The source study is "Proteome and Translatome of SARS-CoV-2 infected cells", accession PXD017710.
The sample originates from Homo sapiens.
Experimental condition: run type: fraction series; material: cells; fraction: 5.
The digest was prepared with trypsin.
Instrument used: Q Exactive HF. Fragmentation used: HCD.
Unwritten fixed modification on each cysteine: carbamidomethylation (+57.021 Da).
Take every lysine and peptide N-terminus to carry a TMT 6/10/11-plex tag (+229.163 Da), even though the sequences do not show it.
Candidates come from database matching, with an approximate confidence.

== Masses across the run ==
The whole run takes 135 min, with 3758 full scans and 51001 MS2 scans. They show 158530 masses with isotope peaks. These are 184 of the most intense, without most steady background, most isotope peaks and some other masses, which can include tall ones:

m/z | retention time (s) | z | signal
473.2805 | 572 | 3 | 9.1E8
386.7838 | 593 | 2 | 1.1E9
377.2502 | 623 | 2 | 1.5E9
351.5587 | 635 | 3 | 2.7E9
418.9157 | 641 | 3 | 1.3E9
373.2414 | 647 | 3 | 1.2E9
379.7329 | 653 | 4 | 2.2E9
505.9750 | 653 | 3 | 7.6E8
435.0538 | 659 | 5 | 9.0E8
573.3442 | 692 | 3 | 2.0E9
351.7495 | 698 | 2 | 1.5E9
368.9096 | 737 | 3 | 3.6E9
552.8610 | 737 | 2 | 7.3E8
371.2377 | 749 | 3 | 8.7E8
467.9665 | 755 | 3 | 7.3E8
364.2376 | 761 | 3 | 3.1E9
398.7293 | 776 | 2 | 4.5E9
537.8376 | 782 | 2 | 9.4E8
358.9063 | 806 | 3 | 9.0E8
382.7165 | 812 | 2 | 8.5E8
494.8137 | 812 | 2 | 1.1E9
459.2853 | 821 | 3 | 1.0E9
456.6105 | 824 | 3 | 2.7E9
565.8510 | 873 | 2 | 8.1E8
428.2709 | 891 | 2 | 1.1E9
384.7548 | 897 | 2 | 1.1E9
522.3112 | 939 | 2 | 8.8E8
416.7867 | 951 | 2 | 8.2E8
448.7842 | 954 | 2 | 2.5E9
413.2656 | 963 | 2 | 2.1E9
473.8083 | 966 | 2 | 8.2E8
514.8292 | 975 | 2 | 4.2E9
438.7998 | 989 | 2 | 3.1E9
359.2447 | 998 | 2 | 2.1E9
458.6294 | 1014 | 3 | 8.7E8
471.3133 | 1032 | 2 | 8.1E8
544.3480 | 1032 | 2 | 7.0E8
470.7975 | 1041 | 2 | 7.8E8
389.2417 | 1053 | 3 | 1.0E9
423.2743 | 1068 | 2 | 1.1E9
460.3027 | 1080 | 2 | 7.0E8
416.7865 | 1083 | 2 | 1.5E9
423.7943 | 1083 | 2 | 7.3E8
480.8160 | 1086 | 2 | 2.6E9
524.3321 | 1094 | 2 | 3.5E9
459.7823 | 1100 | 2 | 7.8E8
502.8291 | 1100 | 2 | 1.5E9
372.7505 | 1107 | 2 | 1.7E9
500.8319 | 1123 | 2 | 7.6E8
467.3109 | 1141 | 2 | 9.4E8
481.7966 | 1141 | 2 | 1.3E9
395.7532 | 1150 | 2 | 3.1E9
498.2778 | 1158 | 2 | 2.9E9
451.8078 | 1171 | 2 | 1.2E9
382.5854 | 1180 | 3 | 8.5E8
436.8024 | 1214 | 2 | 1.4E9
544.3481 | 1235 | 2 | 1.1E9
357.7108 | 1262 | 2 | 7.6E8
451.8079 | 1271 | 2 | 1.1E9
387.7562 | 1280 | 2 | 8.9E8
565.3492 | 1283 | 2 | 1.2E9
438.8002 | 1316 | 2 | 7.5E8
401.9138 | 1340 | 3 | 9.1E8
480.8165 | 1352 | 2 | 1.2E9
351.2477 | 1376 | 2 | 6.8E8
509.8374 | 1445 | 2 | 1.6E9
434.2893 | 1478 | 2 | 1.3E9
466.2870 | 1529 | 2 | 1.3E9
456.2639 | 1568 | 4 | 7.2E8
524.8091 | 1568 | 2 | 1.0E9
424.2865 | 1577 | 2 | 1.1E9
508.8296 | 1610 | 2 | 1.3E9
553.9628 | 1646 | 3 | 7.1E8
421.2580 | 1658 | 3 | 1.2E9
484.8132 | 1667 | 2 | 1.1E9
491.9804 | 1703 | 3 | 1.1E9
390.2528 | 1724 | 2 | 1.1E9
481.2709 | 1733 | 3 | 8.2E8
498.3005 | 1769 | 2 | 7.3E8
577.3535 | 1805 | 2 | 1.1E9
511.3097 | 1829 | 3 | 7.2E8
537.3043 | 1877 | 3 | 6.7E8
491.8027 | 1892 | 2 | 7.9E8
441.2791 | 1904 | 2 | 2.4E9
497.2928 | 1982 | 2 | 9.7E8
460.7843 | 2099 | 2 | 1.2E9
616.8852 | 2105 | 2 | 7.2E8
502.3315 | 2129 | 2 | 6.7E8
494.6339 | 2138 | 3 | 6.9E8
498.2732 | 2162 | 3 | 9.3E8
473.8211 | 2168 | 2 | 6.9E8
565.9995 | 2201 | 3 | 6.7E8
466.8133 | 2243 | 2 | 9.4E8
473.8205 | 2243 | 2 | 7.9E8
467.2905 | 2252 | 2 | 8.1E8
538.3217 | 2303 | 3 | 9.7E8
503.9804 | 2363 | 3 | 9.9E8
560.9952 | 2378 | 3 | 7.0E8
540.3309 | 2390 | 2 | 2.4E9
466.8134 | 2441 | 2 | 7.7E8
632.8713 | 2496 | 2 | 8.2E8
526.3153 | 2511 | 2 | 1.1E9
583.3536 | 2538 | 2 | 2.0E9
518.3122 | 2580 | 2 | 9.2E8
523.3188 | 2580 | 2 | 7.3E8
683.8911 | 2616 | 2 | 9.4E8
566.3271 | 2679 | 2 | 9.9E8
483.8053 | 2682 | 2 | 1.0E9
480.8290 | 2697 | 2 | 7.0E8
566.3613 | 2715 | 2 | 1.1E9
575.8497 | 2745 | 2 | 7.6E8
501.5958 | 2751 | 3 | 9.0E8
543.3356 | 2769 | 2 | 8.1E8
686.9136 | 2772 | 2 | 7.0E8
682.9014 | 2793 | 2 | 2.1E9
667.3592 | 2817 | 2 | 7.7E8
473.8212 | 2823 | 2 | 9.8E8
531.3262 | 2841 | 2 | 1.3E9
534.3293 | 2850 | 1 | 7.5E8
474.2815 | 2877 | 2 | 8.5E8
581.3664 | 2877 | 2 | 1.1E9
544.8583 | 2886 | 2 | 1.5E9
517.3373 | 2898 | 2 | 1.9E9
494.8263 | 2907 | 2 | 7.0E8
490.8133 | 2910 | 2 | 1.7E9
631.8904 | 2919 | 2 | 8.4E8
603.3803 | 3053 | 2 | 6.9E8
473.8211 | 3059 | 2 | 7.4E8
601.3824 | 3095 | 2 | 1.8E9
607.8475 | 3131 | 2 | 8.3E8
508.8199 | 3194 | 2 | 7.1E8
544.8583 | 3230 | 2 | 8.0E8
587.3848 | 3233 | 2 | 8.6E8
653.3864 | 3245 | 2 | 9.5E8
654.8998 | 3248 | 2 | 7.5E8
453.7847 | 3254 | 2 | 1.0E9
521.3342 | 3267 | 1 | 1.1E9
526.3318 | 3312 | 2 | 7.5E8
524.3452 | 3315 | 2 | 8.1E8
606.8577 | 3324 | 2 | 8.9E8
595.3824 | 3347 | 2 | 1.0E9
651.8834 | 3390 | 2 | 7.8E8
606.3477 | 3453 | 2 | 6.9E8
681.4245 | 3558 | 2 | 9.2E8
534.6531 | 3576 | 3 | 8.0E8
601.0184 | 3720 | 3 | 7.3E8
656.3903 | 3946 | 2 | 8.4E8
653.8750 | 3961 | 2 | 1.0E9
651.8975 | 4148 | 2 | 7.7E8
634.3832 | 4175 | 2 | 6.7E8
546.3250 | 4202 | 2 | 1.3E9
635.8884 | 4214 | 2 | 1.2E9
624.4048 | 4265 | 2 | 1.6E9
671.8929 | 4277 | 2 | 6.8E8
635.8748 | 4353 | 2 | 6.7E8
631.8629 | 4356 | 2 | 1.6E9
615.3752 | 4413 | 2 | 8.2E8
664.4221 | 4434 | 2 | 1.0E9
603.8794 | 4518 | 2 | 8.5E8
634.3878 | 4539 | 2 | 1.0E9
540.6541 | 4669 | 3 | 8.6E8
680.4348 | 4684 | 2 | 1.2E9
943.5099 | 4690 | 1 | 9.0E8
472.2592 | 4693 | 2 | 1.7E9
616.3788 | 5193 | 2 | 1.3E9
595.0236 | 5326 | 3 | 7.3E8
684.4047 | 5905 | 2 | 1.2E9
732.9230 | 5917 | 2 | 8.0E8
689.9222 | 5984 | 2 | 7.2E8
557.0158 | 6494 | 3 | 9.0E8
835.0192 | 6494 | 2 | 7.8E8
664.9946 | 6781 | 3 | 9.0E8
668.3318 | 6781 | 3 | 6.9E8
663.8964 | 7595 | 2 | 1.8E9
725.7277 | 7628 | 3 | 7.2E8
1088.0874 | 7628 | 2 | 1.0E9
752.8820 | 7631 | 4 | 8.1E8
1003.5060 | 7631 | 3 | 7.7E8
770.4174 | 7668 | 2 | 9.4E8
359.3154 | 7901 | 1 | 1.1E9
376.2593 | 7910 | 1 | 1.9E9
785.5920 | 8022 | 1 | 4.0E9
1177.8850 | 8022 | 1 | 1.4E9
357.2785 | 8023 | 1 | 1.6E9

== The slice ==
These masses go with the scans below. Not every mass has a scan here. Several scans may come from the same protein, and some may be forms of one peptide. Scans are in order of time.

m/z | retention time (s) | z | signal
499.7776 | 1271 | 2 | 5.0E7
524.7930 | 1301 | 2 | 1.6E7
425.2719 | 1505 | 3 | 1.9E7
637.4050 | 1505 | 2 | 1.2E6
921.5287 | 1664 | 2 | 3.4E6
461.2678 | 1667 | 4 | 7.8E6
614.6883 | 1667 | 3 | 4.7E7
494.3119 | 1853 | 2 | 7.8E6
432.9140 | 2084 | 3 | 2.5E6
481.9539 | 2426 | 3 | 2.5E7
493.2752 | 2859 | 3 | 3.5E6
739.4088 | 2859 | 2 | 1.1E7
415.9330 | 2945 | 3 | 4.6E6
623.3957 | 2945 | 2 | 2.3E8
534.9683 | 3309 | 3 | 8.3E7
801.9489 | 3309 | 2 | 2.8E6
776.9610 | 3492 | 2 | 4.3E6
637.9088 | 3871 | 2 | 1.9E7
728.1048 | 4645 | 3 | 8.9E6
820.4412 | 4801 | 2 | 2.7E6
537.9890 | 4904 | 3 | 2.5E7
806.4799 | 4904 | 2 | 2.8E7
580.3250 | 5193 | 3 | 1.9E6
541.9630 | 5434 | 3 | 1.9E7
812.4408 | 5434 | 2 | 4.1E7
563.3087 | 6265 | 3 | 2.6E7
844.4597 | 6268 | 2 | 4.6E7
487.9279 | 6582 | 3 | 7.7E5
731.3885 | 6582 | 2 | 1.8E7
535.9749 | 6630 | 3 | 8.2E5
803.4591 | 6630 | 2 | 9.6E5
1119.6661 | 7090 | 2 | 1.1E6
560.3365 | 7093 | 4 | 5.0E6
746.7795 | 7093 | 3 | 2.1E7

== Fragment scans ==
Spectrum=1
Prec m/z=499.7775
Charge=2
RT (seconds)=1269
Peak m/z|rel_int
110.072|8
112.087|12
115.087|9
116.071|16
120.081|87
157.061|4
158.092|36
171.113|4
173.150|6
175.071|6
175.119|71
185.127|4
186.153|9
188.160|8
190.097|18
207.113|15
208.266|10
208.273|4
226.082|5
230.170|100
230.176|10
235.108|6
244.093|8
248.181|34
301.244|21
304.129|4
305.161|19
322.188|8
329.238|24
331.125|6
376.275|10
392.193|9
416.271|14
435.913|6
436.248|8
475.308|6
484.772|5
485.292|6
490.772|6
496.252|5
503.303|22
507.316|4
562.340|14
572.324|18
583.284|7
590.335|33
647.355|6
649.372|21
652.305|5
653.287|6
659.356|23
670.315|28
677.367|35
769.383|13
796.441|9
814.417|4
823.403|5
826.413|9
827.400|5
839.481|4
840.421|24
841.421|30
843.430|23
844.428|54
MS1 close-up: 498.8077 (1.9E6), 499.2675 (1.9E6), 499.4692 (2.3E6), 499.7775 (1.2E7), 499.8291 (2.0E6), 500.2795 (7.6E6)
Fragment assignments: cleaved tag = 230.17 | immonium F = 120.08 | y1 = 175.12 | y1-NH3 = 158.09 | b5 = 677.37 | b4 = 590.34 | y6 = 670.32 | b1 = 329.24 | b5-H2O = 659.36 | b3 = 503.30 | a5 = 649.37 | a1 = 301.24 | y2-NH3 = 305.16 | b4-H2O = 572.32 | int SF-CO = 207.11 | b2 = 416.27 | a4 = 562.34 | immonium R-NH3 = 112.09 | y3-NH3 = 392.19 | y2 = 322.19 | y5 = 583.28 | b3-H2O = 485.29 | a3 = 475.31 | int SF = 235.11 | prec-H2O^2 = 490.77 | int SS = 175.07 | y6-NH3 = 653.29 | y6-H2O = 652.31 | y4 = 496.25 | int SS-H2O = 157.06
Hits:
* VSSSSFR, 99%
From: Bifunctional coenzyme A synthase (COASY, Q13057)

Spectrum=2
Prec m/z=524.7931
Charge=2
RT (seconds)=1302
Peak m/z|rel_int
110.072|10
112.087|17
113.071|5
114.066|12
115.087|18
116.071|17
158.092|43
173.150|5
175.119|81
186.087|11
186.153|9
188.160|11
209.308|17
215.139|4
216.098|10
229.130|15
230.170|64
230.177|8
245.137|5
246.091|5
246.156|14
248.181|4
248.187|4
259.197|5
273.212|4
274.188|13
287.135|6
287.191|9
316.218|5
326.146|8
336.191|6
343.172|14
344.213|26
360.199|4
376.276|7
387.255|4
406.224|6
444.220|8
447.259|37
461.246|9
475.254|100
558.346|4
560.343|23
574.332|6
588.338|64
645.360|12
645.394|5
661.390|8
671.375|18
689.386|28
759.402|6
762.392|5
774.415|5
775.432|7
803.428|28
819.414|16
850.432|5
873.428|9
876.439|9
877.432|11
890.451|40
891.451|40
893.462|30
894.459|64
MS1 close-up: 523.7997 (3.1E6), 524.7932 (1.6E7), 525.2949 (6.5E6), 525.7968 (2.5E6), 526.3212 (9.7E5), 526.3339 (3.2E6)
Fragment assignments: b3 = 475.25 | y1 = 175.12 | cleaved tag = 230.17 | b4 = 588.34 | y1-NH3 = 158.09 | a3 = 447.26 | b5 = 689.39 | b6 = 803.43 | b2 = 344.21 | a4 = 560.34 | b5-H2O = 671.38 | immonium R-NH3 = 112.09 | y2-NH3 = 229.13 | y3-NH3 = 343.17 | y2 = 246.16 | int NA = 186.09 | int TN = 216.10 | b1 = 287.19 | y4 = 461.25 | a5 = 661.39 | y4-NH3 = 444.22 | a6 = 775.43 | int TNA = 287.14 | y5 = 574.33 | y7 = 762.39 | a1 = 259.20 | a2 = 316.22 | y3 = 360.20 | int LT = 215.14
Hits:
* GGMLTNAR, 99%
From: Small ribosomal subunit protein uS2m (MRPS2, Q9Y399)

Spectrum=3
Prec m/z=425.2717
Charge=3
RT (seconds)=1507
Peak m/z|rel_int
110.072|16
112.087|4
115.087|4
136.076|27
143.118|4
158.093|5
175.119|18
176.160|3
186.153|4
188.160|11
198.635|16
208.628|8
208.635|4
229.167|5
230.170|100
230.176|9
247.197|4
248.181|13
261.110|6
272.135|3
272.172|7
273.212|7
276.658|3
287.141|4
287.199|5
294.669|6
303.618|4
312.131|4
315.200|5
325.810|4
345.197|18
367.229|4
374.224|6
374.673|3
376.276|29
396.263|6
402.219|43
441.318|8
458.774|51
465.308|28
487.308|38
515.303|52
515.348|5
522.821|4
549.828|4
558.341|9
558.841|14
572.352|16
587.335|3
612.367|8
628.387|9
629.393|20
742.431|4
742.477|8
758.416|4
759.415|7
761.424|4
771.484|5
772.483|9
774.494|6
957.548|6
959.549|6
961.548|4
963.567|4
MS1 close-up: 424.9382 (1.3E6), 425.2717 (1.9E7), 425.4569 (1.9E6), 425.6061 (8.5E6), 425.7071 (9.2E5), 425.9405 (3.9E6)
Fragment assignments: cleaved tag = 230.17 | b3 = 515.30 | b2 = 402.22 | a3 = 487.31 | y1 = 376.28 | y6^2 = 465.31 | y3-NH3 = 629.39 | b1 = 345.20 | b4 = 628.39 | y4-NH3 = 742.48 | a2 = 374.22 | y2-NH3 = 515.35 | y3-NH3^2 = 315.20 | immonium R-NH3 = 112.09 | b5 = 742.43
Hits:
* DGIINRK, 98%
From: Bifunctional coenzyme A synthase (COASY, Q13057)

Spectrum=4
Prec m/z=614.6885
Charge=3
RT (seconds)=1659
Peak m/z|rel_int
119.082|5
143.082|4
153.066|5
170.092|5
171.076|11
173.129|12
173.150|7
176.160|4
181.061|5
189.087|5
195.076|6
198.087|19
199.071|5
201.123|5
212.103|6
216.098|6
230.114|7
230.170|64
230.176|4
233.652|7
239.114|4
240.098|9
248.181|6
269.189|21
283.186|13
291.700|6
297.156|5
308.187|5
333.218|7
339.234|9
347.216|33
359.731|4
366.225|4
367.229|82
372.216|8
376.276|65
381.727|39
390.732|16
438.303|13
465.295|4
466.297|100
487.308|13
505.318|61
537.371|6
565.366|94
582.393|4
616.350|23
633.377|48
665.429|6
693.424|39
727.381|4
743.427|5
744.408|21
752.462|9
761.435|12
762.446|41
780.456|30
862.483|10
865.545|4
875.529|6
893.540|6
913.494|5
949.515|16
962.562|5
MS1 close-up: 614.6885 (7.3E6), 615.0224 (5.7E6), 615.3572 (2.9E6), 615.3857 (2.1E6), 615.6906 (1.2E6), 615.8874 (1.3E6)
Fragment assignments: b2 = 466.30 | b3 = 565.37 | b1 = 367.23 | y1 = 376.28 | cleaved tag = 230.17 | y2 = 505.32 | y3 = 633.38 | b5-H2O = 762.45 | b5-H2O^2 = 381.73 | b4 = 693.42 | b4^2 = 347.22 | b5 = 780.46 | y3-NH3 = 616.35 | y4-NH3 = 744.41 | int QS-H2O = 198.09 | y6 = 949.52 | b5^2 = 390.73 | b3^2 = 283.19 | a2 = 438.30 | y2-H2O = 487.31 | y4 = 761.44 | int SI-CO = 173.13 | int ST-H2O = 171.08 | y5 = 862.48 | a1 = 339.23 | a5 = 752.46 | y4-H2O^2 = 372.22 | int TQ = 230.11 | b2^2 = 233.65 | a3 = 537.37 | int TQ-H2O = 212.10 | a4 = 665.43 | b6-H2O = 875.53 | b6 = 893.54 | int QS = 216.10 | int SI = 201.12 | y3-H2O^2 = 308.19 | y4-H2O = 743.43 | b7-H2O = 962.56 | int ST = 189.09 | a6 = 865.55
Hits:
* HVVQSISTQQEK, 99%
From: ATP synthase peripheral stalk subunit b, mitochondrial (ATP5PB, P24539)

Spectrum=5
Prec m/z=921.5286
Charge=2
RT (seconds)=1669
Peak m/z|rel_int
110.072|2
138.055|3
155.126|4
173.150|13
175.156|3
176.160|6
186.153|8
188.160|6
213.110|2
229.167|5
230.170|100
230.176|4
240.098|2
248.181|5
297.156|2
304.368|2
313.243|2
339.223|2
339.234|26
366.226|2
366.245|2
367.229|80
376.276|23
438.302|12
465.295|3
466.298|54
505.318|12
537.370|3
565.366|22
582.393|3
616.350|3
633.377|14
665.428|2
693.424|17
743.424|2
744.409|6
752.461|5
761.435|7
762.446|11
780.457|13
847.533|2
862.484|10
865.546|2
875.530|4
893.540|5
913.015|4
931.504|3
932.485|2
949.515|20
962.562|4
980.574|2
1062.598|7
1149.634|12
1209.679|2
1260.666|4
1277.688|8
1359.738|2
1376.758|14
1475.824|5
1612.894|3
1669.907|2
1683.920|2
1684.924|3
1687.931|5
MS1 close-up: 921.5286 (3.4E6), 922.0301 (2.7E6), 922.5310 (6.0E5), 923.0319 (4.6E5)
Same neutral mass as scan 4, at another charge and at about the same time. Recurring here: scan 4's b5, b6, y1, y2, y3, y4, y5 and y6.
Fragment assignments: cleaved tag = 230.17 | b1 = 367.23 | b2 = 466.30 | a1 = 339.23 | y1 = 376.28 | b3 = 565.37 | y6 = 949.52 | b4 = 693.42 | y10 = 1376.76 | y3 = 633.38 | b5 = 780.46 | y8 = 1149.63 | y2 = 505.32 | a2 = 438.30 | b5-H2O = 762.45 | y5 = 862.48 | y9 = 1277.69 | y7 = 1062.60 | y4 = 761.44 | y4-NH3 = 744.41 | b6 = 893.54 | y11 = 1475.82 | a5 = 752.46 | b6-H2O = 875.53 | prec-NH3^2 = 913.02 | y9-NH3 = 1260.67 | b7-H2O = 962.56 | a3 = 537.37 | y3-NH3 = 616.35 | y6-H2O = 931.50 | a4 = 665.43 | y4-H2O = 743.42 | y10-NH3 = 1359.74 | a6 = 865.55 | b7 = 980.57 | immonium H = 110.07 | b9 = 1209.68 | y6-NH3 = 932.49
Hits:
* HVVQSISTQQEK, 99%
From: ATP synthase peripheral stalk subunit b, mitochondrial (ATP5PB, P24539)

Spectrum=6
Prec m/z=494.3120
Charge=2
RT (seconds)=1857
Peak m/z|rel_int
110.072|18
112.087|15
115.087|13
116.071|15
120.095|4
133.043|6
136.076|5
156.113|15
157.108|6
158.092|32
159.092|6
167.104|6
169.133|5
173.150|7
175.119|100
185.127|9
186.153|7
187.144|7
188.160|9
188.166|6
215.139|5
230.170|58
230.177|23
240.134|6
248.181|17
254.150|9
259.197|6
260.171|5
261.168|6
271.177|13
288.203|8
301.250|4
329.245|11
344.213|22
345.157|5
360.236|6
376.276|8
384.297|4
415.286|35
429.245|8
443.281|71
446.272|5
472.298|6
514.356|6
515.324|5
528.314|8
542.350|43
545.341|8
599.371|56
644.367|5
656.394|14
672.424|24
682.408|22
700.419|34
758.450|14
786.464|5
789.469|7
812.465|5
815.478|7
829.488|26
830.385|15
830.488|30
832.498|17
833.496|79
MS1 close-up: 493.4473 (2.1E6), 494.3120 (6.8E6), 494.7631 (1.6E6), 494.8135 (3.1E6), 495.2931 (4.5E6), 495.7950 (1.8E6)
Fragment assignments: y1 = 175.12 | b3 = 443.28 | cleaved tag = 230.17 | b5 = 599.37 | b4 = 542.35 | a3 = 415.29 | b6 = 700.42 | y1-NH3 = 158.09 | a6 = 672.42 | b6-H2O = 682.41 | b2 = 344.21 | immonium R-NH3 = 112.09 | y2-NH3 = 271.18 | y4-NH3 = 429.25 | y5 = 545.34 | y5-NH3 = 528.31 | y2 = 288.20 | int TL-CO = 187.14 | a4 = 514.36 | a1 = 259.20 | y1-H2O = 157.11 | y4 = 446.27 | int TL = 215.14
Hits:
* GGVVGTLR, 98%
From: Protein HGH1 homolog (HGH1, Q9BTY7)

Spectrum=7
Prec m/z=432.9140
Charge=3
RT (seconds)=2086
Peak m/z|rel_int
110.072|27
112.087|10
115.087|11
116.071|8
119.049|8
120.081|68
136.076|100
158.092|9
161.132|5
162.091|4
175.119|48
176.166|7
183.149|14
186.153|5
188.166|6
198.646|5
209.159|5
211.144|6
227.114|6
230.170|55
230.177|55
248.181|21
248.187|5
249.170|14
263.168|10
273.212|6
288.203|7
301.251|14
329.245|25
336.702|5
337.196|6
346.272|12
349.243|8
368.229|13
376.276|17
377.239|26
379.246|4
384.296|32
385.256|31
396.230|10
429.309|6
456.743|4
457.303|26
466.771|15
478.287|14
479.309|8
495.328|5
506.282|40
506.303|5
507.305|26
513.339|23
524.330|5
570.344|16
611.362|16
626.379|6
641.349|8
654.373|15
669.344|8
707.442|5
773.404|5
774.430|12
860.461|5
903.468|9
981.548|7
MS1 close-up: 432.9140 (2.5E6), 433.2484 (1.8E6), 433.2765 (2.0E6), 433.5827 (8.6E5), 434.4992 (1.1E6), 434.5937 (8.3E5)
Fragment assignments: immonium Y = 136.08 | immonium F = 120.08 | cleaved tag = 230.17 | y1 = 175.12 | b2 = 506.28 | y3 = 385.26 | b1 = 377.24 | y5-NH3 = 611.36 | a2 = 478.29 | int PI-CO = 183.15 | y3-NH3 = 368.23 | y6-NH3 = 774.43 | immonium R-NH3 = 112.09 | y6^2 = 396.23 | y1-NH3 = 158.09 | y7-NH3 = 903.47 | b3 = 669.34 | a1 = 349.24 | a3 = 641.35 | y2 = 288.20 | int PI = 211.14 | y4-NH3 = 524.33 | b5^2 = 456.74
Hits:
* FEYSRPIR, 99%
From: Dedicator of cytokinesis protein 1 (DOCK1, Q14185)

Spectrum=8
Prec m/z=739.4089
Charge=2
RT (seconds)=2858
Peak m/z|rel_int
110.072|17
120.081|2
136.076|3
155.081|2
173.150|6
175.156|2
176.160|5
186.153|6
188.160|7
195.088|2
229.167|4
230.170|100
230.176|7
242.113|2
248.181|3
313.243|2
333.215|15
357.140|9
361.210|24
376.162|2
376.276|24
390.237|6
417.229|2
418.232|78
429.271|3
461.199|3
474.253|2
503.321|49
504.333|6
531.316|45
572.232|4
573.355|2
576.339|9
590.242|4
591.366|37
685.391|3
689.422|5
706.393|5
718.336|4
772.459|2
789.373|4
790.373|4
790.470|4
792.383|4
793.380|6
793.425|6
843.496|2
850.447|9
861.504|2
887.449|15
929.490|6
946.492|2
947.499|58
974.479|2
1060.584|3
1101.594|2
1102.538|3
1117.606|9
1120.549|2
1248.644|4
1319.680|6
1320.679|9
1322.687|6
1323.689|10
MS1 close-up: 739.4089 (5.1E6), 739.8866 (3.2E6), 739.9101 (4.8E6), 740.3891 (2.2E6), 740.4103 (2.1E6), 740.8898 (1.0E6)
Fragment assignments: cleaved tag = 230.17 | b2 = 418.23 | y7 = 947.50 | a3 = 503.32 | b3 = 531.32 | y3 = 591.37 | y1 = 376.28 | b1 = 361.21 | a1 = 333.22 | b7 = 887.45 | int PGSD = 357.14 | y9 = 1117.61 | y6 = 850.45 | a2 = 390.24 | y2 = 504.33 | y7-H2O = 929.49 | y5 = 793.43 | y4 = 706.39 | int PGSDSQ = 572.23 | b5 = 685.39 | b9 = 1102.54 | y8 = 1060.58 | int PGS = 242.11 | y3-H2O = 573.36 | int PG = 155.08 | y7^2 = 474.25 | a8 = 946.49 | b8 = 974.48
Hits:
* MGLPGSDSQK, 99%
From: NHS-like protein 3 (NHSL3, Q9P206)

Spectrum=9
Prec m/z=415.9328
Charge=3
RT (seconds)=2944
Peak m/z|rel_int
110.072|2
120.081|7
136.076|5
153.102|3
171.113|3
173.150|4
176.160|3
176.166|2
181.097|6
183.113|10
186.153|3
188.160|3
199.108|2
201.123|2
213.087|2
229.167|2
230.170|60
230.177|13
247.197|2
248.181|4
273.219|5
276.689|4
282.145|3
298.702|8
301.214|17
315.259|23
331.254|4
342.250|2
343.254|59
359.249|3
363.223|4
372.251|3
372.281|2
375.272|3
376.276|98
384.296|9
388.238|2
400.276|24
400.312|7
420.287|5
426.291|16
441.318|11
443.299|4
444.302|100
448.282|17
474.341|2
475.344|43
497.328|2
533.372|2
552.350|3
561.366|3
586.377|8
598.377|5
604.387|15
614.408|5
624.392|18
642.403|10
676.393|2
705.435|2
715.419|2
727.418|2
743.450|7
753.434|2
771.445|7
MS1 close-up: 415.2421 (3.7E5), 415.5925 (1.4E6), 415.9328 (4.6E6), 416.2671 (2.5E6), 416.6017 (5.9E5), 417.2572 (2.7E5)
Fragment assignments: b2 = 444.30 | y1 = 376.28 | cleaved tag = 230.17 | b1 = 343.25 | y2 = 475.34 | a1 = 315.26 | b4-H2O = 624.39 | b2-H2O = 426.29 | y3 = 604.39 | b4 = 642.40 | y3-H2O = 586.38 | a5 = 743.45 | b5 = 771.45 | int TP-H2O = 181.10 | a4 = 614.41 | y1-NH3 = 359.25 | int TP-CO = 171.11 | y4 = 705.44 | b5-H2O = 753.43 | int TP = 199.11
Hits:
* LTPTEVK, 99%
From: Proteasome subunit alpha type-2 (PSMA2, P25787)

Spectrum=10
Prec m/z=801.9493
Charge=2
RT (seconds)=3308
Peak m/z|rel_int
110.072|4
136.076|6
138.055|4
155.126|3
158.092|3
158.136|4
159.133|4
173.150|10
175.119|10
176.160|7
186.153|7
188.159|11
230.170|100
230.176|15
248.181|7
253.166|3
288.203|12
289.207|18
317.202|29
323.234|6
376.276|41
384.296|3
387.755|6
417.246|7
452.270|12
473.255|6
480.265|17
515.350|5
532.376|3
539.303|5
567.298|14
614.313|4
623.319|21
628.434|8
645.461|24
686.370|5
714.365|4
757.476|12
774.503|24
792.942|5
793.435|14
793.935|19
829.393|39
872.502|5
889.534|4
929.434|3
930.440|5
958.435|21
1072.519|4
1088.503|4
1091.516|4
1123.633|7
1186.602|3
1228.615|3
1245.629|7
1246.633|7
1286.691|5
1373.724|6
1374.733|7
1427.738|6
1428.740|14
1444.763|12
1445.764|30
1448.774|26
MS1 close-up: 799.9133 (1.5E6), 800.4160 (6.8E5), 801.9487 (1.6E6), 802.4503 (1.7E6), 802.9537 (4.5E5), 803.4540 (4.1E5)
Fragment assignments: cleaved tag = 230.17 | y1 = 376.28 | b5 = 829.39 | b1 = 317.20 | y3 = 645.46 | y4 = 774.50 | b6 = 958.44 | prec-NH3^2 M+1 = 793.94 | a1 = 289.21 | b2 = 480.27 | prec-NH3^2 = 793.44 | b3 = 567.30 | y4-NH3 = 757.48 | a2 = 452.27 | y3-NH3 = 628.43 | y7 = 1123.63 | immonium Y = 136.08 | y4^2 = 387.76 | y2-NH3 = 515.35 | prec-H2O^2 = 792.94 | a4 = 686.37 | y5-NH3 = 872.50 | a6 = 930.44 | a3 = 539.30 | y8 = 1286.69 | b8^2 = 614.31 | y5 = 889.53 | b4 = 714.37 | y2 = 532.38
Hits:
* SYSFDEIRK, 99%
From: Nicotinamide phosphoribosyltransferase (NAMPT, P43490)

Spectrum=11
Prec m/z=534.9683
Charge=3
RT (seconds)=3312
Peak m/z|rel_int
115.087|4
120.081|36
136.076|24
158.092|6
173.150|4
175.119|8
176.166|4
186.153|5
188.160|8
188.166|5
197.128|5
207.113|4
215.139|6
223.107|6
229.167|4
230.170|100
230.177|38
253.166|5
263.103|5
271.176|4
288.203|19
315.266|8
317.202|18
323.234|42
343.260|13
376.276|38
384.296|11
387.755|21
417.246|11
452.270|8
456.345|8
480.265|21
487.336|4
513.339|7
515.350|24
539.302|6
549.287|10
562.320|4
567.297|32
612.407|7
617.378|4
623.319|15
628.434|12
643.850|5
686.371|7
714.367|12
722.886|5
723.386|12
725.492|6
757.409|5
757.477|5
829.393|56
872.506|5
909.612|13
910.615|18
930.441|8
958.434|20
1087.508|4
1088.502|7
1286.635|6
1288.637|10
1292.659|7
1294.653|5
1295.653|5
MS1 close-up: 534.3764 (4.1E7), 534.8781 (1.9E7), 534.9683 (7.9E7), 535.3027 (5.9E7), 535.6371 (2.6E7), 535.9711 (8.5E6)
The same neutral mass as scan 10, in a different charge state and at about the same time. The peaks in common include that scan's b1, b2, b3, b4, b5, b6, y1 and y4^2.
Fragment assignments: cleaved tag = 230.17 | b5 = 829.39 | y3^2 = 323.23 | y1 = 376.28 | immonium F = 120.08 | b3 = 567.30 | y2-NH3 = 515.35 | immonium Y = 136.08 | y4^2 = 387.76 | b2 = 480.27 | b6 = 958.43 | b1 = 317.20 | y3-NH3 = 628.43 | b4 = 714.37 | b3-H2O = 549.29 | a6 = 930.44 | a2 = 452.27 | a4 = 686.37 | a3 = 539.30 | y5-NH3 = 872.51 | y4-NH3 = 757.48 | y8^2 = 643.85 | int FD = 263.10 | y7^2 = 562.32
Hits:
* SYSFDEIRK, 99%
From: Nicotinamide phosphoribosyltransferase (NAMPT, P43490)

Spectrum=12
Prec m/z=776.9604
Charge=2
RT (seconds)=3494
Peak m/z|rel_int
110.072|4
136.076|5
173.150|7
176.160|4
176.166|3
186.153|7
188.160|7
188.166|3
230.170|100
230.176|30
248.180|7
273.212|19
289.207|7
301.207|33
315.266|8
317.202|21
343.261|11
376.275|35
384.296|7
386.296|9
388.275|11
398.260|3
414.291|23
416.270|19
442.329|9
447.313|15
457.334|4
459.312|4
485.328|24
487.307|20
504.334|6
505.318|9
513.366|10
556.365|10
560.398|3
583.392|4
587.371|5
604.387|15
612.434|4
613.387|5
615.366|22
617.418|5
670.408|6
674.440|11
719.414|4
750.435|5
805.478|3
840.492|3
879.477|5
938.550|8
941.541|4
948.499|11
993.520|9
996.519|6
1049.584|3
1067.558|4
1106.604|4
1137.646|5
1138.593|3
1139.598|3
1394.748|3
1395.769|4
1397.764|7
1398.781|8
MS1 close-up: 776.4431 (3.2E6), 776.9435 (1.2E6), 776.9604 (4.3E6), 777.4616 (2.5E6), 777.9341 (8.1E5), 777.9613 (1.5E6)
Fragment assignments: cleaved tag = 230.17 | y1 = 376.28 | b4 = 615.37 | b1 = 317.20 | b3 = 487.31 | b2 = 416.27 | y2 = 447.31 | y5 = 674.44 | a2 = 388.28 | b8 = 993.52 | y7 = 938.55 | a1 = 289.21 | a4 = 587.37 | y9 = 1137.65 | y4 = 617.42 | b6 = 879.48 | immonium Y = 136.08 | a3 = 459.31 | b9 = 1106.60 | b2-H2O = 398.26 | y3 = 560.40 | y8-NH3 = 1049.58
Hits:
* SVAQYTGGIAK, 99%
From: Mitochondrial-processing peptidase subunit alpha (PMPCA, Q10713)
Another precursor seems to contribute: ALAAGGYDVEK/2 at m/z 776.44, with b2 = 414.29 | b3 = 485.33 | y2 = 505.32 | b4 = 556.37 | y3 = 604.39 | b5 = 613.39 | b6 = 670.41 | y4 = 719.41 | b8 = 948.50 | y7 = 996.52 | y8 = 1067.56 | y9 = 1138.59

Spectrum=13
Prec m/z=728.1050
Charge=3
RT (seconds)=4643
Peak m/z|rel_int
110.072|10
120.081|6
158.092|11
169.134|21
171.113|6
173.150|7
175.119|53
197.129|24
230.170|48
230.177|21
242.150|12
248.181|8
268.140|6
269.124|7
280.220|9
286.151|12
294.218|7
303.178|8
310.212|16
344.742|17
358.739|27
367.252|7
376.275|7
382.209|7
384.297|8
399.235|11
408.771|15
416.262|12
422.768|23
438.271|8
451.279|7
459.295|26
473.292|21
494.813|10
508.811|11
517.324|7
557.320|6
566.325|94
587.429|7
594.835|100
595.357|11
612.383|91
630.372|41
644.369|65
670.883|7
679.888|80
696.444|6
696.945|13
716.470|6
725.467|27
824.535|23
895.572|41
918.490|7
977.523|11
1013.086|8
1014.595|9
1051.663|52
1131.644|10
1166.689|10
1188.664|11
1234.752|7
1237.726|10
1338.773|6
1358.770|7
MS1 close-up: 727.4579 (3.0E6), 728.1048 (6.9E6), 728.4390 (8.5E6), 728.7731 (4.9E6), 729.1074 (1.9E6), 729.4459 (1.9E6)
Fragment assignments: b7^2 = 594.84 | b6^2 = 566.33 | y5 = 612.38 | b9^2 = 679.89 | b8^2 = 644.37 | y1 = 175.12 | y10 = 1051.66 | cleaved tag = 230.17 | y8 = 895.57 | b2^2 = 358.74 | y6 = 725.47 | int PV = 197.13 | y7 = 824.54 | b3^2 = 422.77 | int PV-CO = 169.13 | b4^2 = 473.29 | int VIP = 310.21 | int LQ = 242.15 | y2-NH3 = 286.15 | y3 = 416.26 | b7 = 1188.66 | y3-NH3 = 399.24 | y5-NH3 = 595.36 | b5^2 = 508.81 | y1-NH3 = 158.09 | y11 = 1166.69 | b6 = 1131.64 | y12 = 1237.73 | int PVLQ = 438.27 | y2 = 303.18 | b9-H2O^2 = 670.88 | b9 = 1358.77 | b1 = 587.43 | b1^2 = 294.22 | int VA = 171.11 | b6-H2O^2 = 557.32 | y13 = 1338.77 | b2 = 716.47
Hits:
* KEQTADGVAVIPVLQR, 99%
From: ADP-sugar pyrophosphatase (NUDT5, Q9UKK9)

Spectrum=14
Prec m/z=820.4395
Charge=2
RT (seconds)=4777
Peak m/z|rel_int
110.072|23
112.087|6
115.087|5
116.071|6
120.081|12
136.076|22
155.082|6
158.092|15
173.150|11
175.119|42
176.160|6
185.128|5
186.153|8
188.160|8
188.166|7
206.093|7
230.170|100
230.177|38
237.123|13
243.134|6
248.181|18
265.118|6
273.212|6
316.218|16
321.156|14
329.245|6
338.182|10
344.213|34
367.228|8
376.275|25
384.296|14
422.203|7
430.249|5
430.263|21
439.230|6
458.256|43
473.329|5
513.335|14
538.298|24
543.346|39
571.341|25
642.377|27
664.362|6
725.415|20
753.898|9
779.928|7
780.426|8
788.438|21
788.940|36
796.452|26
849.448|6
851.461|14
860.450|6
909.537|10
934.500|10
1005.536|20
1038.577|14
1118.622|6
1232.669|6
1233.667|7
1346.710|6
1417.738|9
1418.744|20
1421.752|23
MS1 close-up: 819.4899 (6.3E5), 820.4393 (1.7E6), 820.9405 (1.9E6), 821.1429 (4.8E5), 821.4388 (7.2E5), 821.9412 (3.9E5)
Fragment assignments: cleaved tag = 230.17 | b2 = 458.26 | y1 = 175.12 | a3 = 543.35 | prec-CH4SO^2 M+1 = 788.94 | b1 = 344.21 | b4 = 642.38 | b6-CH4SO = 796.45 | b3 = 571.34 | y4 = 538.30 | immonium Y = 136.08 | prec-CH4SO^2 = 788.44 | a2 = 430.26 | y9-CH4SO = 1005.54 | b5-CH4SO = 725.42 | a1 = 316.22 | y1-NH3 = 158.09 | y2-NH3 = 321.16 | b8-CH4SO = 1038.58 | y7 = 851.46 | y2 = 338.18 | b7-CH4SO = 909.54 | y8-CH4SO = 934.50 | y6 = 780.43 | y3-NH3 = 422.20 | y11-CH4SO M+1 = 1233.67 | y11-CH4SO = 1232.67 | y10-CH4SO = 1118.62 | immonium R-NH3 = 112.09 | y3 = 439.23 | b6 = 860.45
Hits:
* NNIAM[Oxidation]ALEVTYR, 99%
From: ATP synthase peripheral stalk subunit b, mitochondrial (ATP5PB, P24539)

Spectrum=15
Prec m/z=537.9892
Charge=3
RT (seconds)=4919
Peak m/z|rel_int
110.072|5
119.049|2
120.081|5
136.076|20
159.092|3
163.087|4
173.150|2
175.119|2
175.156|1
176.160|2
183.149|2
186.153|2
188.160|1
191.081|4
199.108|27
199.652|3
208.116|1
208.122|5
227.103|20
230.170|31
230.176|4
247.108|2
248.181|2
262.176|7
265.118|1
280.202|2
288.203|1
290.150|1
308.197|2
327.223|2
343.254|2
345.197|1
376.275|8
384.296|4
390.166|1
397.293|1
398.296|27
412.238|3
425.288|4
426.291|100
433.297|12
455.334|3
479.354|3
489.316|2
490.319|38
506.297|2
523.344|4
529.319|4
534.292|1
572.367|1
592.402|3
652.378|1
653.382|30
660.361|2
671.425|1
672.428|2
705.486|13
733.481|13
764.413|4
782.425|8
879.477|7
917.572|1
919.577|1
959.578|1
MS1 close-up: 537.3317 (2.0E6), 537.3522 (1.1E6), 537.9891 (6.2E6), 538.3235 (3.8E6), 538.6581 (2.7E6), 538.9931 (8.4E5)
Fragment assignments: b2 = 426.29 | y3 = 490.32 | cleaved tag = 230.17 | y4 = 653.38 | a2 = 398.30 | int PE-CO = 199.11 | immonium Y = 136.08 | int PE = 227.10 | b5 = 733.48 | a5 = 705.49 | y2 = 433.30 | y1 = 376.28 | y5 = 782.43 | y6 = 879.48 | b3 = 523.34 | y5-H2O = 764.41 | b1 = 327.22 | int PPL = 308.20 | int PPLPE = 534.29 | b7 = 959.58 | int PEY = 390.17
Hits:
* PVPPLPEYGGK, 99%
From: ATP synthase peripheral stalk subunit b, mitochondrial (ATP5PB, P24539)

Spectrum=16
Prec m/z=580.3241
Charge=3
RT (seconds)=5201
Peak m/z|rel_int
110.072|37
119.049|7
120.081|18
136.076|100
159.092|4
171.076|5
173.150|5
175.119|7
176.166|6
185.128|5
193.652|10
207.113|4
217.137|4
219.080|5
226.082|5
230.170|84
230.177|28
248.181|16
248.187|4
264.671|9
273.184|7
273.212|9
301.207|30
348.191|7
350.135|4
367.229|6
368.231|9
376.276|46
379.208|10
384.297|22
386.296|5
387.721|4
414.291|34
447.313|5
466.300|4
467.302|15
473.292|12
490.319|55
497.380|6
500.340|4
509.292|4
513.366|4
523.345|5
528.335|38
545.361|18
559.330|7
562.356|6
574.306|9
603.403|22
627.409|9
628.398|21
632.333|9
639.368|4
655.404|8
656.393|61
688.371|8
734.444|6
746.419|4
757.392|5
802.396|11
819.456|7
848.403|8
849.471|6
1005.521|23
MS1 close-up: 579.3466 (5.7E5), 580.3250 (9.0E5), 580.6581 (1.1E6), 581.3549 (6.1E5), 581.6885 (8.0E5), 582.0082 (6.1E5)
Fragment assignments: immonium Y = 136.08 | cleaved tag = 230.17 | b4 = 656.39 | y2 = 490.32 | y1 = 376.28 | b3 = 528.34 | b2 = 414.29 | b1 = 301.21 | b7 = 1005.52 | y3 = 603.40 | a4 = 628.40 | y2-NH3 = 473.29 | a1 = 273.21 | b5 = 819.46 | y5 = 849.47 | y4 = 734.44 | a2 = 386.30 | int YAD = 350.14 | b4-NH3 = 639.37 | a3 = 500.34
Hits:
* AINQYADMLNK, 99%
From: Dedicator of cytokinesis protein 1 (DOCK1, Q14185)

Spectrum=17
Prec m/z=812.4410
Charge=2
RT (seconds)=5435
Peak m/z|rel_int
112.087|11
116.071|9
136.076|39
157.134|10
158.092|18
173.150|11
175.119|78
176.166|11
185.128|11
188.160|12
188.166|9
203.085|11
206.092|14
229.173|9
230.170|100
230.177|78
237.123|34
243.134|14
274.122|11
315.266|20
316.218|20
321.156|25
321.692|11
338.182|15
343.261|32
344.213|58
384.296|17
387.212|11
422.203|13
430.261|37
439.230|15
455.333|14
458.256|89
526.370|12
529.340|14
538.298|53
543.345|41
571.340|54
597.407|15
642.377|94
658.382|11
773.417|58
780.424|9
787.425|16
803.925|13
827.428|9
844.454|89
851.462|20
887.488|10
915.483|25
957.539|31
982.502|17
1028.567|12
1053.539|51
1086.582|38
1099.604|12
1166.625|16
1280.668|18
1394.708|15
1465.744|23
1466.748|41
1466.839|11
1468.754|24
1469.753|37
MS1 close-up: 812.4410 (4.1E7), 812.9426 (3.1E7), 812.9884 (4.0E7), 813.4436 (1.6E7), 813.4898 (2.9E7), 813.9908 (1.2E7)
Against scan 14, this peptide measures about 16.00 Da lighter. Shared peaks include scan 14's b3, b4, y1, y2, y3, y4, y6 and y7. Moved by the same mass: scan 14's b6 to 844.45.
Fragment assignments: cleaved tag = 230.17 | b4 = 642.38 | b6 = 844.45 | b2 = 458.26 | y1 = 175.12 | b5 = 773.42 | b1 = 344.21 | b3 = 571.34 | y4 = 538.30 | y9 = 1053.54 | a3 = 543.35 | immonium Y = 136.08 | b8 = 1086.58 | a2 = 430.26 | b7 = 957.54 | y2-NH3 = 321.16 | a1 = 316.22 | y7 = 851.46 | y11 = 1280.67 | y1-NH3 = 158.09 | y8 = 982.50 | y10 = 1166.63 | y2 = 338.18 | y3 = 439.23 | int LE = 243.13 | y3-NH3 = 422.20 | prec-NH3^2 = 803.93 | immonium R-NH3 = 112.09 | int AMA = 274.12 | int IA = 185.13 | int AM = 203.09 | int IA-CO = 157.13 | b6-NH3 = 827.43 | y6 = 780.42
Hits:
* NNIAMALEVTYR, 99%
From: ATP synthase peripheral stalk subunit b, mitochondrial (ATP5PB, P24539)

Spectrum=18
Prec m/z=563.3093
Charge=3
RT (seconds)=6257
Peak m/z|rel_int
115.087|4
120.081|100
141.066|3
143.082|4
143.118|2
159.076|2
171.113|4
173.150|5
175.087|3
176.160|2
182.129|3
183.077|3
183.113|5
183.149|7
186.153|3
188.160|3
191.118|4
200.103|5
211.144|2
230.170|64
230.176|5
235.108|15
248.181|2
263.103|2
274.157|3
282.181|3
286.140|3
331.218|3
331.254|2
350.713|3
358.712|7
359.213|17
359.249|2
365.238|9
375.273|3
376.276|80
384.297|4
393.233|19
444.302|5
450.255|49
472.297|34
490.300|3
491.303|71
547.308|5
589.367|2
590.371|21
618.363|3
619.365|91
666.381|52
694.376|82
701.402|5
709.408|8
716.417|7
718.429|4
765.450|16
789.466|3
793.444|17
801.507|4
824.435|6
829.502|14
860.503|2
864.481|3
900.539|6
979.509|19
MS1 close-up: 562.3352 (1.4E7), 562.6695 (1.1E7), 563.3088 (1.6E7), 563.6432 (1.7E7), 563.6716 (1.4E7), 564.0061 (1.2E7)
Fragment assignments: immonium F = 120.08 | b4 = 694.38 | y1 = 376.28 | y2 = 491.30 | cleaved tag = 230.17 | a4 = 666.38 | b2 = 450.26 | b7 = 979.51 | b1 = 393.23 | b5 = 793.44 | a5 = 765.45 | int DF-CO = 235.11 | a1 = 365.24 | y4 = 709.41 | y5 = 824.44 | b3 = 547.31 | int VA = 171.11 | int VAD = 286.14 | b6 = 864.48 | int DF = 263.10 | y1-NH3 = 359.25 | int VA-CO = 143.12
Hits:
* YGPFVADFADK, 99%
From: ATP synthase peripheral stalk subunit b, mitochondrial (ATP5PB, P24539)

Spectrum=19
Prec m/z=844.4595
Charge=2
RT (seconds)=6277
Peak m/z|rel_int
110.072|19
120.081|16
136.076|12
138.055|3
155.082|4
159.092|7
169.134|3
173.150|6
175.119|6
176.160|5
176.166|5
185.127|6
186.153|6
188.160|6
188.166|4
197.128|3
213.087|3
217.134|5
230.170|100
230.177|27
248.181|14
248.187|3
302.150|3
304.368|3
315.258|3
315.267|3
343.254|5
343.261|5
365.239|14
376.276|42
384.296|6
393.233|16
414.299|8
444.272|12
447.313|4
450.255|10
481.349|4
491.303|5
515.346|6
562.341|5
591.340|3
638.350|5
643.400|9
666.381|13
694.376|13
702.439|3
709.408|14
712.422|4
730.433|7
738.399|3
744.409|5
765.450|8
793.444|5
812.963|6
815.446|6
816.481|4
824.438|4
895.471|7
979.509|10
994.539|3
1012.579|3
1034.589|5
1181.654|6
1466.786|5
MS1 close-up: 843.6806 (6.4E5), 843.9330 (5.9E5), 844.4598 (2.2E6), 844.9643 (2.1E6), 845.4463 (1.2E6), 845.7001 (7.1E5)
The same neutral mass as scan 18, at another charge and at about the same time. Recurring here: scan 18's b2, b4, b5, b7, y1, y2, y4 and y5.
Fragment assignments: cleaved tag = 230.17 | y1 = 376.28 | b1 = 393.23 | immonium F = 120.08 | y4 = 709.41 | a1 = 365.24 | b4 = 694.38 | a4 = 666.38 | immonium Y = 136.08 | b7 = 979.51 | b2 = 450.26 | a5 = 765.45 | y6 = 895.47 | b5 = 793.44 | y2 = 491.30 | y3 = 562.34 | y5 = 824.44 | int GPF = 302.15 | y7 = 994.54
Hits:
* YGPFVADFADK, 99%
From: ATP synthase peripheral stalk subunit b, mitochondrial (ATP5PB, P24539)

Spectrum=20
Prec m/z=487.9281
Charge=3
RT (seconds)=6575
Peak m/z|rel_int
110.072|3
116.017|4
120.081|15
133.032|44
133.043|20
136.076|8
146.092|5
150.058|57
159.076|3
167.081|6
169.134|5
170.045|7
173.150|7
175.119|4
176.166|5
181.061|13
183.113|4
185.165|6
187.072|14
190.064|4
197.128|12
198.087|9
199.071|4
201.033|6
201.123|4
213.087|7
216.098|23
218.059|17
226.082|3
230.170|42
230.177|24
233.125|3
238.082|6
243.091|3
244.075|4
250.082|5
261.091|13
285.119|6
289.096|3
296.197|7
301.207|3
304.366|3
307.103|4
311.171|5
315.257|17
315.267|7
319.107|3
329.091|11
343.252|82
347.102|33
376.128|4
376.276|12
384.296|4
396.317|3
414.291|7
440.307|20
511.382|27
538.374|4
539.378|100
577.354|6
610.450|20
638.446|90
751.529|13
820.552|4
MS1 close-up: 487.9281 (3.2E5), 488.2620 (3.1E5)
Fragment assignments: b3 = 539.38 | b4 = 638.45 | b1 = 343.25 | y1 = 150.06 | cleaved tag = 230.17 | int CGE = 347.10 | a3 = 511.38 | int SQ = 216.10 | b2 = 440.31 | immonium C(cam) = 133.04 | a4 = 610.45 | int CG = 218.06 | a1 = 315.26 | int GE = 187.07 | y2-H2O = 261.09 | b5 = 751.53 | int PV = 197.13 | int CGE-H2O = 329.09 | int SQ-H2O = 198.09 | int PVV = 296.20 | int PV-CO = 169.13 | int IS = 201.12 | b6-H2O = 820.55 | int IS-H2O = 183.11 | int SQC = 376.13 | int CG-CO = 190.06 | int GE-CO = 159.08 | int QC = 289.10
Hits:
* LPVVISQCGEM, 98%
From: Peptidyl-prolyl cis-trans isomerase H (PPIH, O43447)

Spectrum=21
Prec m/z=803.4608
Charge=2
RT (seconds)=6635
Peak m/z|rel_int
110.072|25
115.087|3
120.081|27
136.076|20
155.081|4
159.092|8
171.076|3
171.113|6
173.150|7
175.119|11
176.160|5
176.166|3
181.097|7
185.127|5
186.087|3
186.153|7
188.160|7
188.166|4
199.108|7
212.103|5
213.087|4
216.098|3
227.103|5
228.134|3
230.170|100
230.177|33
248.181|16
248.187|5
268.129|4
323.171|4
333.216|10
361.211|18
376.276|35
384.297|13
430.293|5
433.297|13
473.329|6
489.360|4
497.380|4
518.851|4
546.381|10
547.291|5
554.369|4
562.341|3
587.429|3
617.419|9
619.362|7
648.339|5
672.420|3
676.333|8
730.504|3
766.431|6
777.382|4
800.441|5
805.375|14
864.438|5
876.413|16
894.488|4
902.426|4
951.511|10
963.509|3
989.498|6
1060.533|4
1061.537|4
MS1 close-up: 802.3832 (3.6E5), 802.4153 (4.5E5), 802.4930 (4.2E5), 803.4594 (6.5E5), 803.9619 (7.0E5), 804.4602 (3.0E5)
Fragment assignments: cleaved tag = 230.17 | y1 = 376.28 | b1 = 361.21 | b5 = 876.41 | b4 = 805.38 | y2 = 433.30 | y3 = 546.38 | a1 = 333.22 | y4 = 617.42 | immonium W = 159.09 | b3 = 676.33 | b6 = 989.50 | b2 = 547.29 | a3 = 648.34 | b7 M+1 = 1061.54 | b7 = 1060.53 | a4 = 777.38 | y5 = 730.50
Hits:
* MWEEAIALGK, 99%
From: Dedicator of cytokinesis protein 1 (DOCK1, Q14185)

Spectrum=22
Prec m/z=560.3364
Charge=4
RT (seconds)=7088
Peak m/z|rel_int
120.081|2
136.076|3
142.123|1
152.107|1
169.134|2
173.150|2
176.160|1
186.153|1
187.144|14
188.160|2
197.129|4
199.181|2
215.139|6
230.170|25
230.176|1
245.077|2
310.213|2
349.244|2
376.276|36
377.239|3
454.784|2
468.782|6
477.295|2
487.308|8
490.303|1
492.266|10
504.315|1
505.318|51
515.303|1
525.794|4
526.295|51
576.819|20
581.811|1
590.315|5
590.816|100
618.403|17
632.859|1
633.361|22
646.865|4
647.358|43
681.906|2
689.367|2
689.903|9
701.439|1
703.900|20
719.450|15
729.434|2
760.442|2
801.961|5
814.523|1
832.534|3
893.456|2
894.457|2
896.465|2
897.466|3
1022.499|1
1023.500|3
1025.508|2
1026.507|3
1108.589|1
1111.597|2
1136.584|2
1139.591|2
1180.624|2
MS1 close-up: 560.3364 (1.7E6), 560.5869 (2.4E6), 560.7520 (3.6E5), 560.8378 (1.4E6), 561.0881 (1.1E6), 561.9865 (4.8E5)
Fragment assignments: b6^2 = 590.82 | b5^2 = 526.30 | y2 = 505.32 | b7^2 = 647.36 | y1 = 376.28 | cleaved tag = 230.17 | b8^2 = 703.90 | y3 = 618.40 | y4 = 719.45 | int LT-CO = 187.14 | b2 = 492.27 | y2-H2O = 487.31 | int LT = 215.14 | b4^2 = 468.78 | b10-H2O^2 = 801.96 | int LT-H2O = 197.13 | b1 = 377.24 | y5 = 832.53 | int SKDE = 689.37 | b9^2 = 760.44 | immonium F = 120.08 | int DE = 245.08 | a1 = 349.24 | b6 = 1180.62 | y4-H2O = 701.44 | b6-H2O^2 = 581.81 | y5-H2O = 814.52
Hits:
* FDSKDEILLTLEK, 99%
From: Mitochondrial-processing peptidase subunit alpha (PMPCA, Q10713)

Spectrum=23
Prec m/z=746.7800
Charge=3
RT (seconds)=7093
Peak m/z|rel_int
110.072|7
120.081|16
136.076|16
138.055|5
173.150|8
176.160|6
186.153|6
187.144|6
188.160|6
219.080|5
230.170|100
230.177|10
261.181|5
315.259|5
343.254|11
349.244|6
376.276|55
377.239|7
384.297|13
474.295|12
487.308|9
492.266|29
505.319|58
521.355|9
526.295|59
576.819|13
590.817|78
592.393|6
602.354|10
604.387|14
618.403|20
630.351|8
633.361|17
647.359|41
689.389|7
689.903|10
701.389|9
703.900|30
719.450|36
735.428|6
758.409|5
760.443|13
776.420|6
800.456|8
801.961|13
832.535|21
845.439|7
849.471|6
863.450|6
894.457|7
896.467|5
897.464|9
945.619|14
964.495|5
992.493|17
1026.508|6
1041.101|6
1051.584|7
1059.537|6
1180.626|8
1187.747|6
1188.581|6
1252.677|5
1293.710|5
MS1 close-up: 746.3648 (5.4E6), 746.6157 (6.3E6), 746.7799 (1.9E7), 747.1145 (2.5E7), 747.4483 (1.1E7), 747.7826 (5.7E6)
The same neutral mass as scan 22, in a different charge state and at about the same time. The peaks in common include that scan's b7^2, b8^2, b9^2, y1, y2, y3, y4 and y5.
Fragment assignments: cleaved tag = 230.17 | b6^2 = 590.82 | b5^2 = 526.30 | y2 = 505.32 | y1 = 376.28 | b7^2 = 647.36 | y4 = 719.45 | b8^2 = 703.90 | b2 = 492.27 | y5 = 832.54 | y3 = 618.40 | immonium F = 120.08 | y6 = 945.62 | b10-H2O^2 = 801.96 | b9^2 = 760.44 | y2-H2O = 487.31 | b6 = 1180.63 | b1 = 377.24 | b5 = 1051.58 | a1 = 349.24 | y8 = 1187.75 | b7 = 1293.71
Hits:
* FDSKDEILLTLEK, 99%
From: Mitochondrial-processing peptidase subunit alpha (PMPCA, Q10713)

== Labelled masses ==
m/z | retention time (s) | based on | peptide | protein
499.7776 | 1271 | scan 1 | VSSSSFR | COASY
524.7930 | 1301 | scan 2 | GGMLTNAR | MRPS2
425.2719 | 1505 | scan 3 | DGIINRK | COASY
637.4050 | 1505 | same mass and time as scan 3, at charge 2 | DGIINRK | COASY
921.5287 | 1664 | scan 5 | HVVQSISTQQEK | ATP5PB
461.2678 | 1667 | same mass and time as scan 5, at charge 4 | HVVQSISTQQEK | ATP5PB
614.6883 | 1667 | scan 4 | HVVQSISTQQEK | ATP5PB
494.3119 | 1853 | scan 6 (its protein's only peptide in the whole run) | GGVVGTLR | HGH1 (rests on one peptide)
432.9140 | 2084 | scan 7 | FEYSRPIR | DOCK1
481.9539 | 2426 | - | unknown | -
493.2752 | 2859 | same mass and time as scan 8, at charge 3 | MGLPGSDSQK | NHSL3
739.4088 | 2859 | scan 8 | MGLPGSDSQK | NHSL3
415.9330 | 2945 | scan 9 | LTPTEVK | PSMA2
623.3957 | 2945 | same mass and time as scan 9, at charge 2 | LTPTEVK | PSMA2
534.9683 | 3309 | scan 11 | SYSFDEIRK | NAMPT
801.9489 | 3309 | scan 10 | SYSFDEIRK | NAMPT
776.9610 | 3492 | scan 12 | SVAQYTGGIAK | PMPCA
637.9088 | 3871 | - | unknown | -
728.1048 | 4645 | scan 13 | KEQTADGVAVIPVLQR | NUDT5
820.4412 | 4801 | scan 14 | NNIAM[Oxidation]ALEVTYR | ATP5PB
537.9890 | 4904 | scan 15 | PVPPLPEYGGK | ATP5PB
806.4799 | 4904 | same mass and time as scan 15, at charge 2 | PVPPLPEYGGK | ATP5PB
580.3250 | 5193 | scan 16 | AINQYADMLNK | DOCK1
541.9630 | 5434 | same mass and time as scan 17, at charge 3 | NNIAMALEVTYR | ATP5PB
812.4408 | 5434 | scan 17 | NNIAMALEVTYR | ATP5PB
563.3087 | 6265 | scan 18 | YGPFVADFADK | ATP5PB
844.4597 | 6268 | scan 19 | YGPFVADFADK | ATP5PB
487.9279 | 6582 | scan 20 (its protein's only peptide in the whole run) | LPVVISQCGEM | PPIH (rests on one peptide)
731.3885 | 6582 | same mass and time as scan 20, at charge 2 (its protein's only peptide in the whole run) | LPVVISQCGEM | PPIH (rests on one peptide)
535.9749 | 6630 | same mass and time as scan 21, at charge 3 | MWEEAIALGK | DOCK1
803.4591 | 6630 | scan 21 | MWEEAIALGK | DOCK1
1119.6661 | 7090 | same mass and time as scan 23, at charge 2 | FDSKDEILLTLEK | PMPCA
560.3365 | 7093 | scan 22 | FDSKDEILLTLEK | PMPCA
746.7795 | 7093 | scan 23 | FDSKDEILLTLEK | PMPCA

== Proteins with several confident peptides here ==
- Scans 1 and 3: 2 peptides of Bifunctional coenzyme A synthase (COASY, Q13057). These scans cover residues 331-337 and 418-424 of its 564 residues.
- Scans 4, 5, 14, 15, 17, 18 and 19: 4 peptides of ATP synthase peripheral stalk subunit b, mitochondrial (ATP5PB, P24539). These scans cover residues 43-53, 116-126, 172-183 and 222-233 of its 256 residues.
- Scans 7, 16 and 21: 3 peptides of Dedicator of cytokinesis protein 1 (DOCK1, Q14185). These scans cover residues 999-1009, 1289-1298 and 1437-1444 of its 1865 residues.
- Scans 12, 22 and 23: 2 peptides of Mitochondrial-processing peptidase subunit alpha (PMPCA, Q10713). These scans cover residues 123-135 and 289-299 of its 525 residues.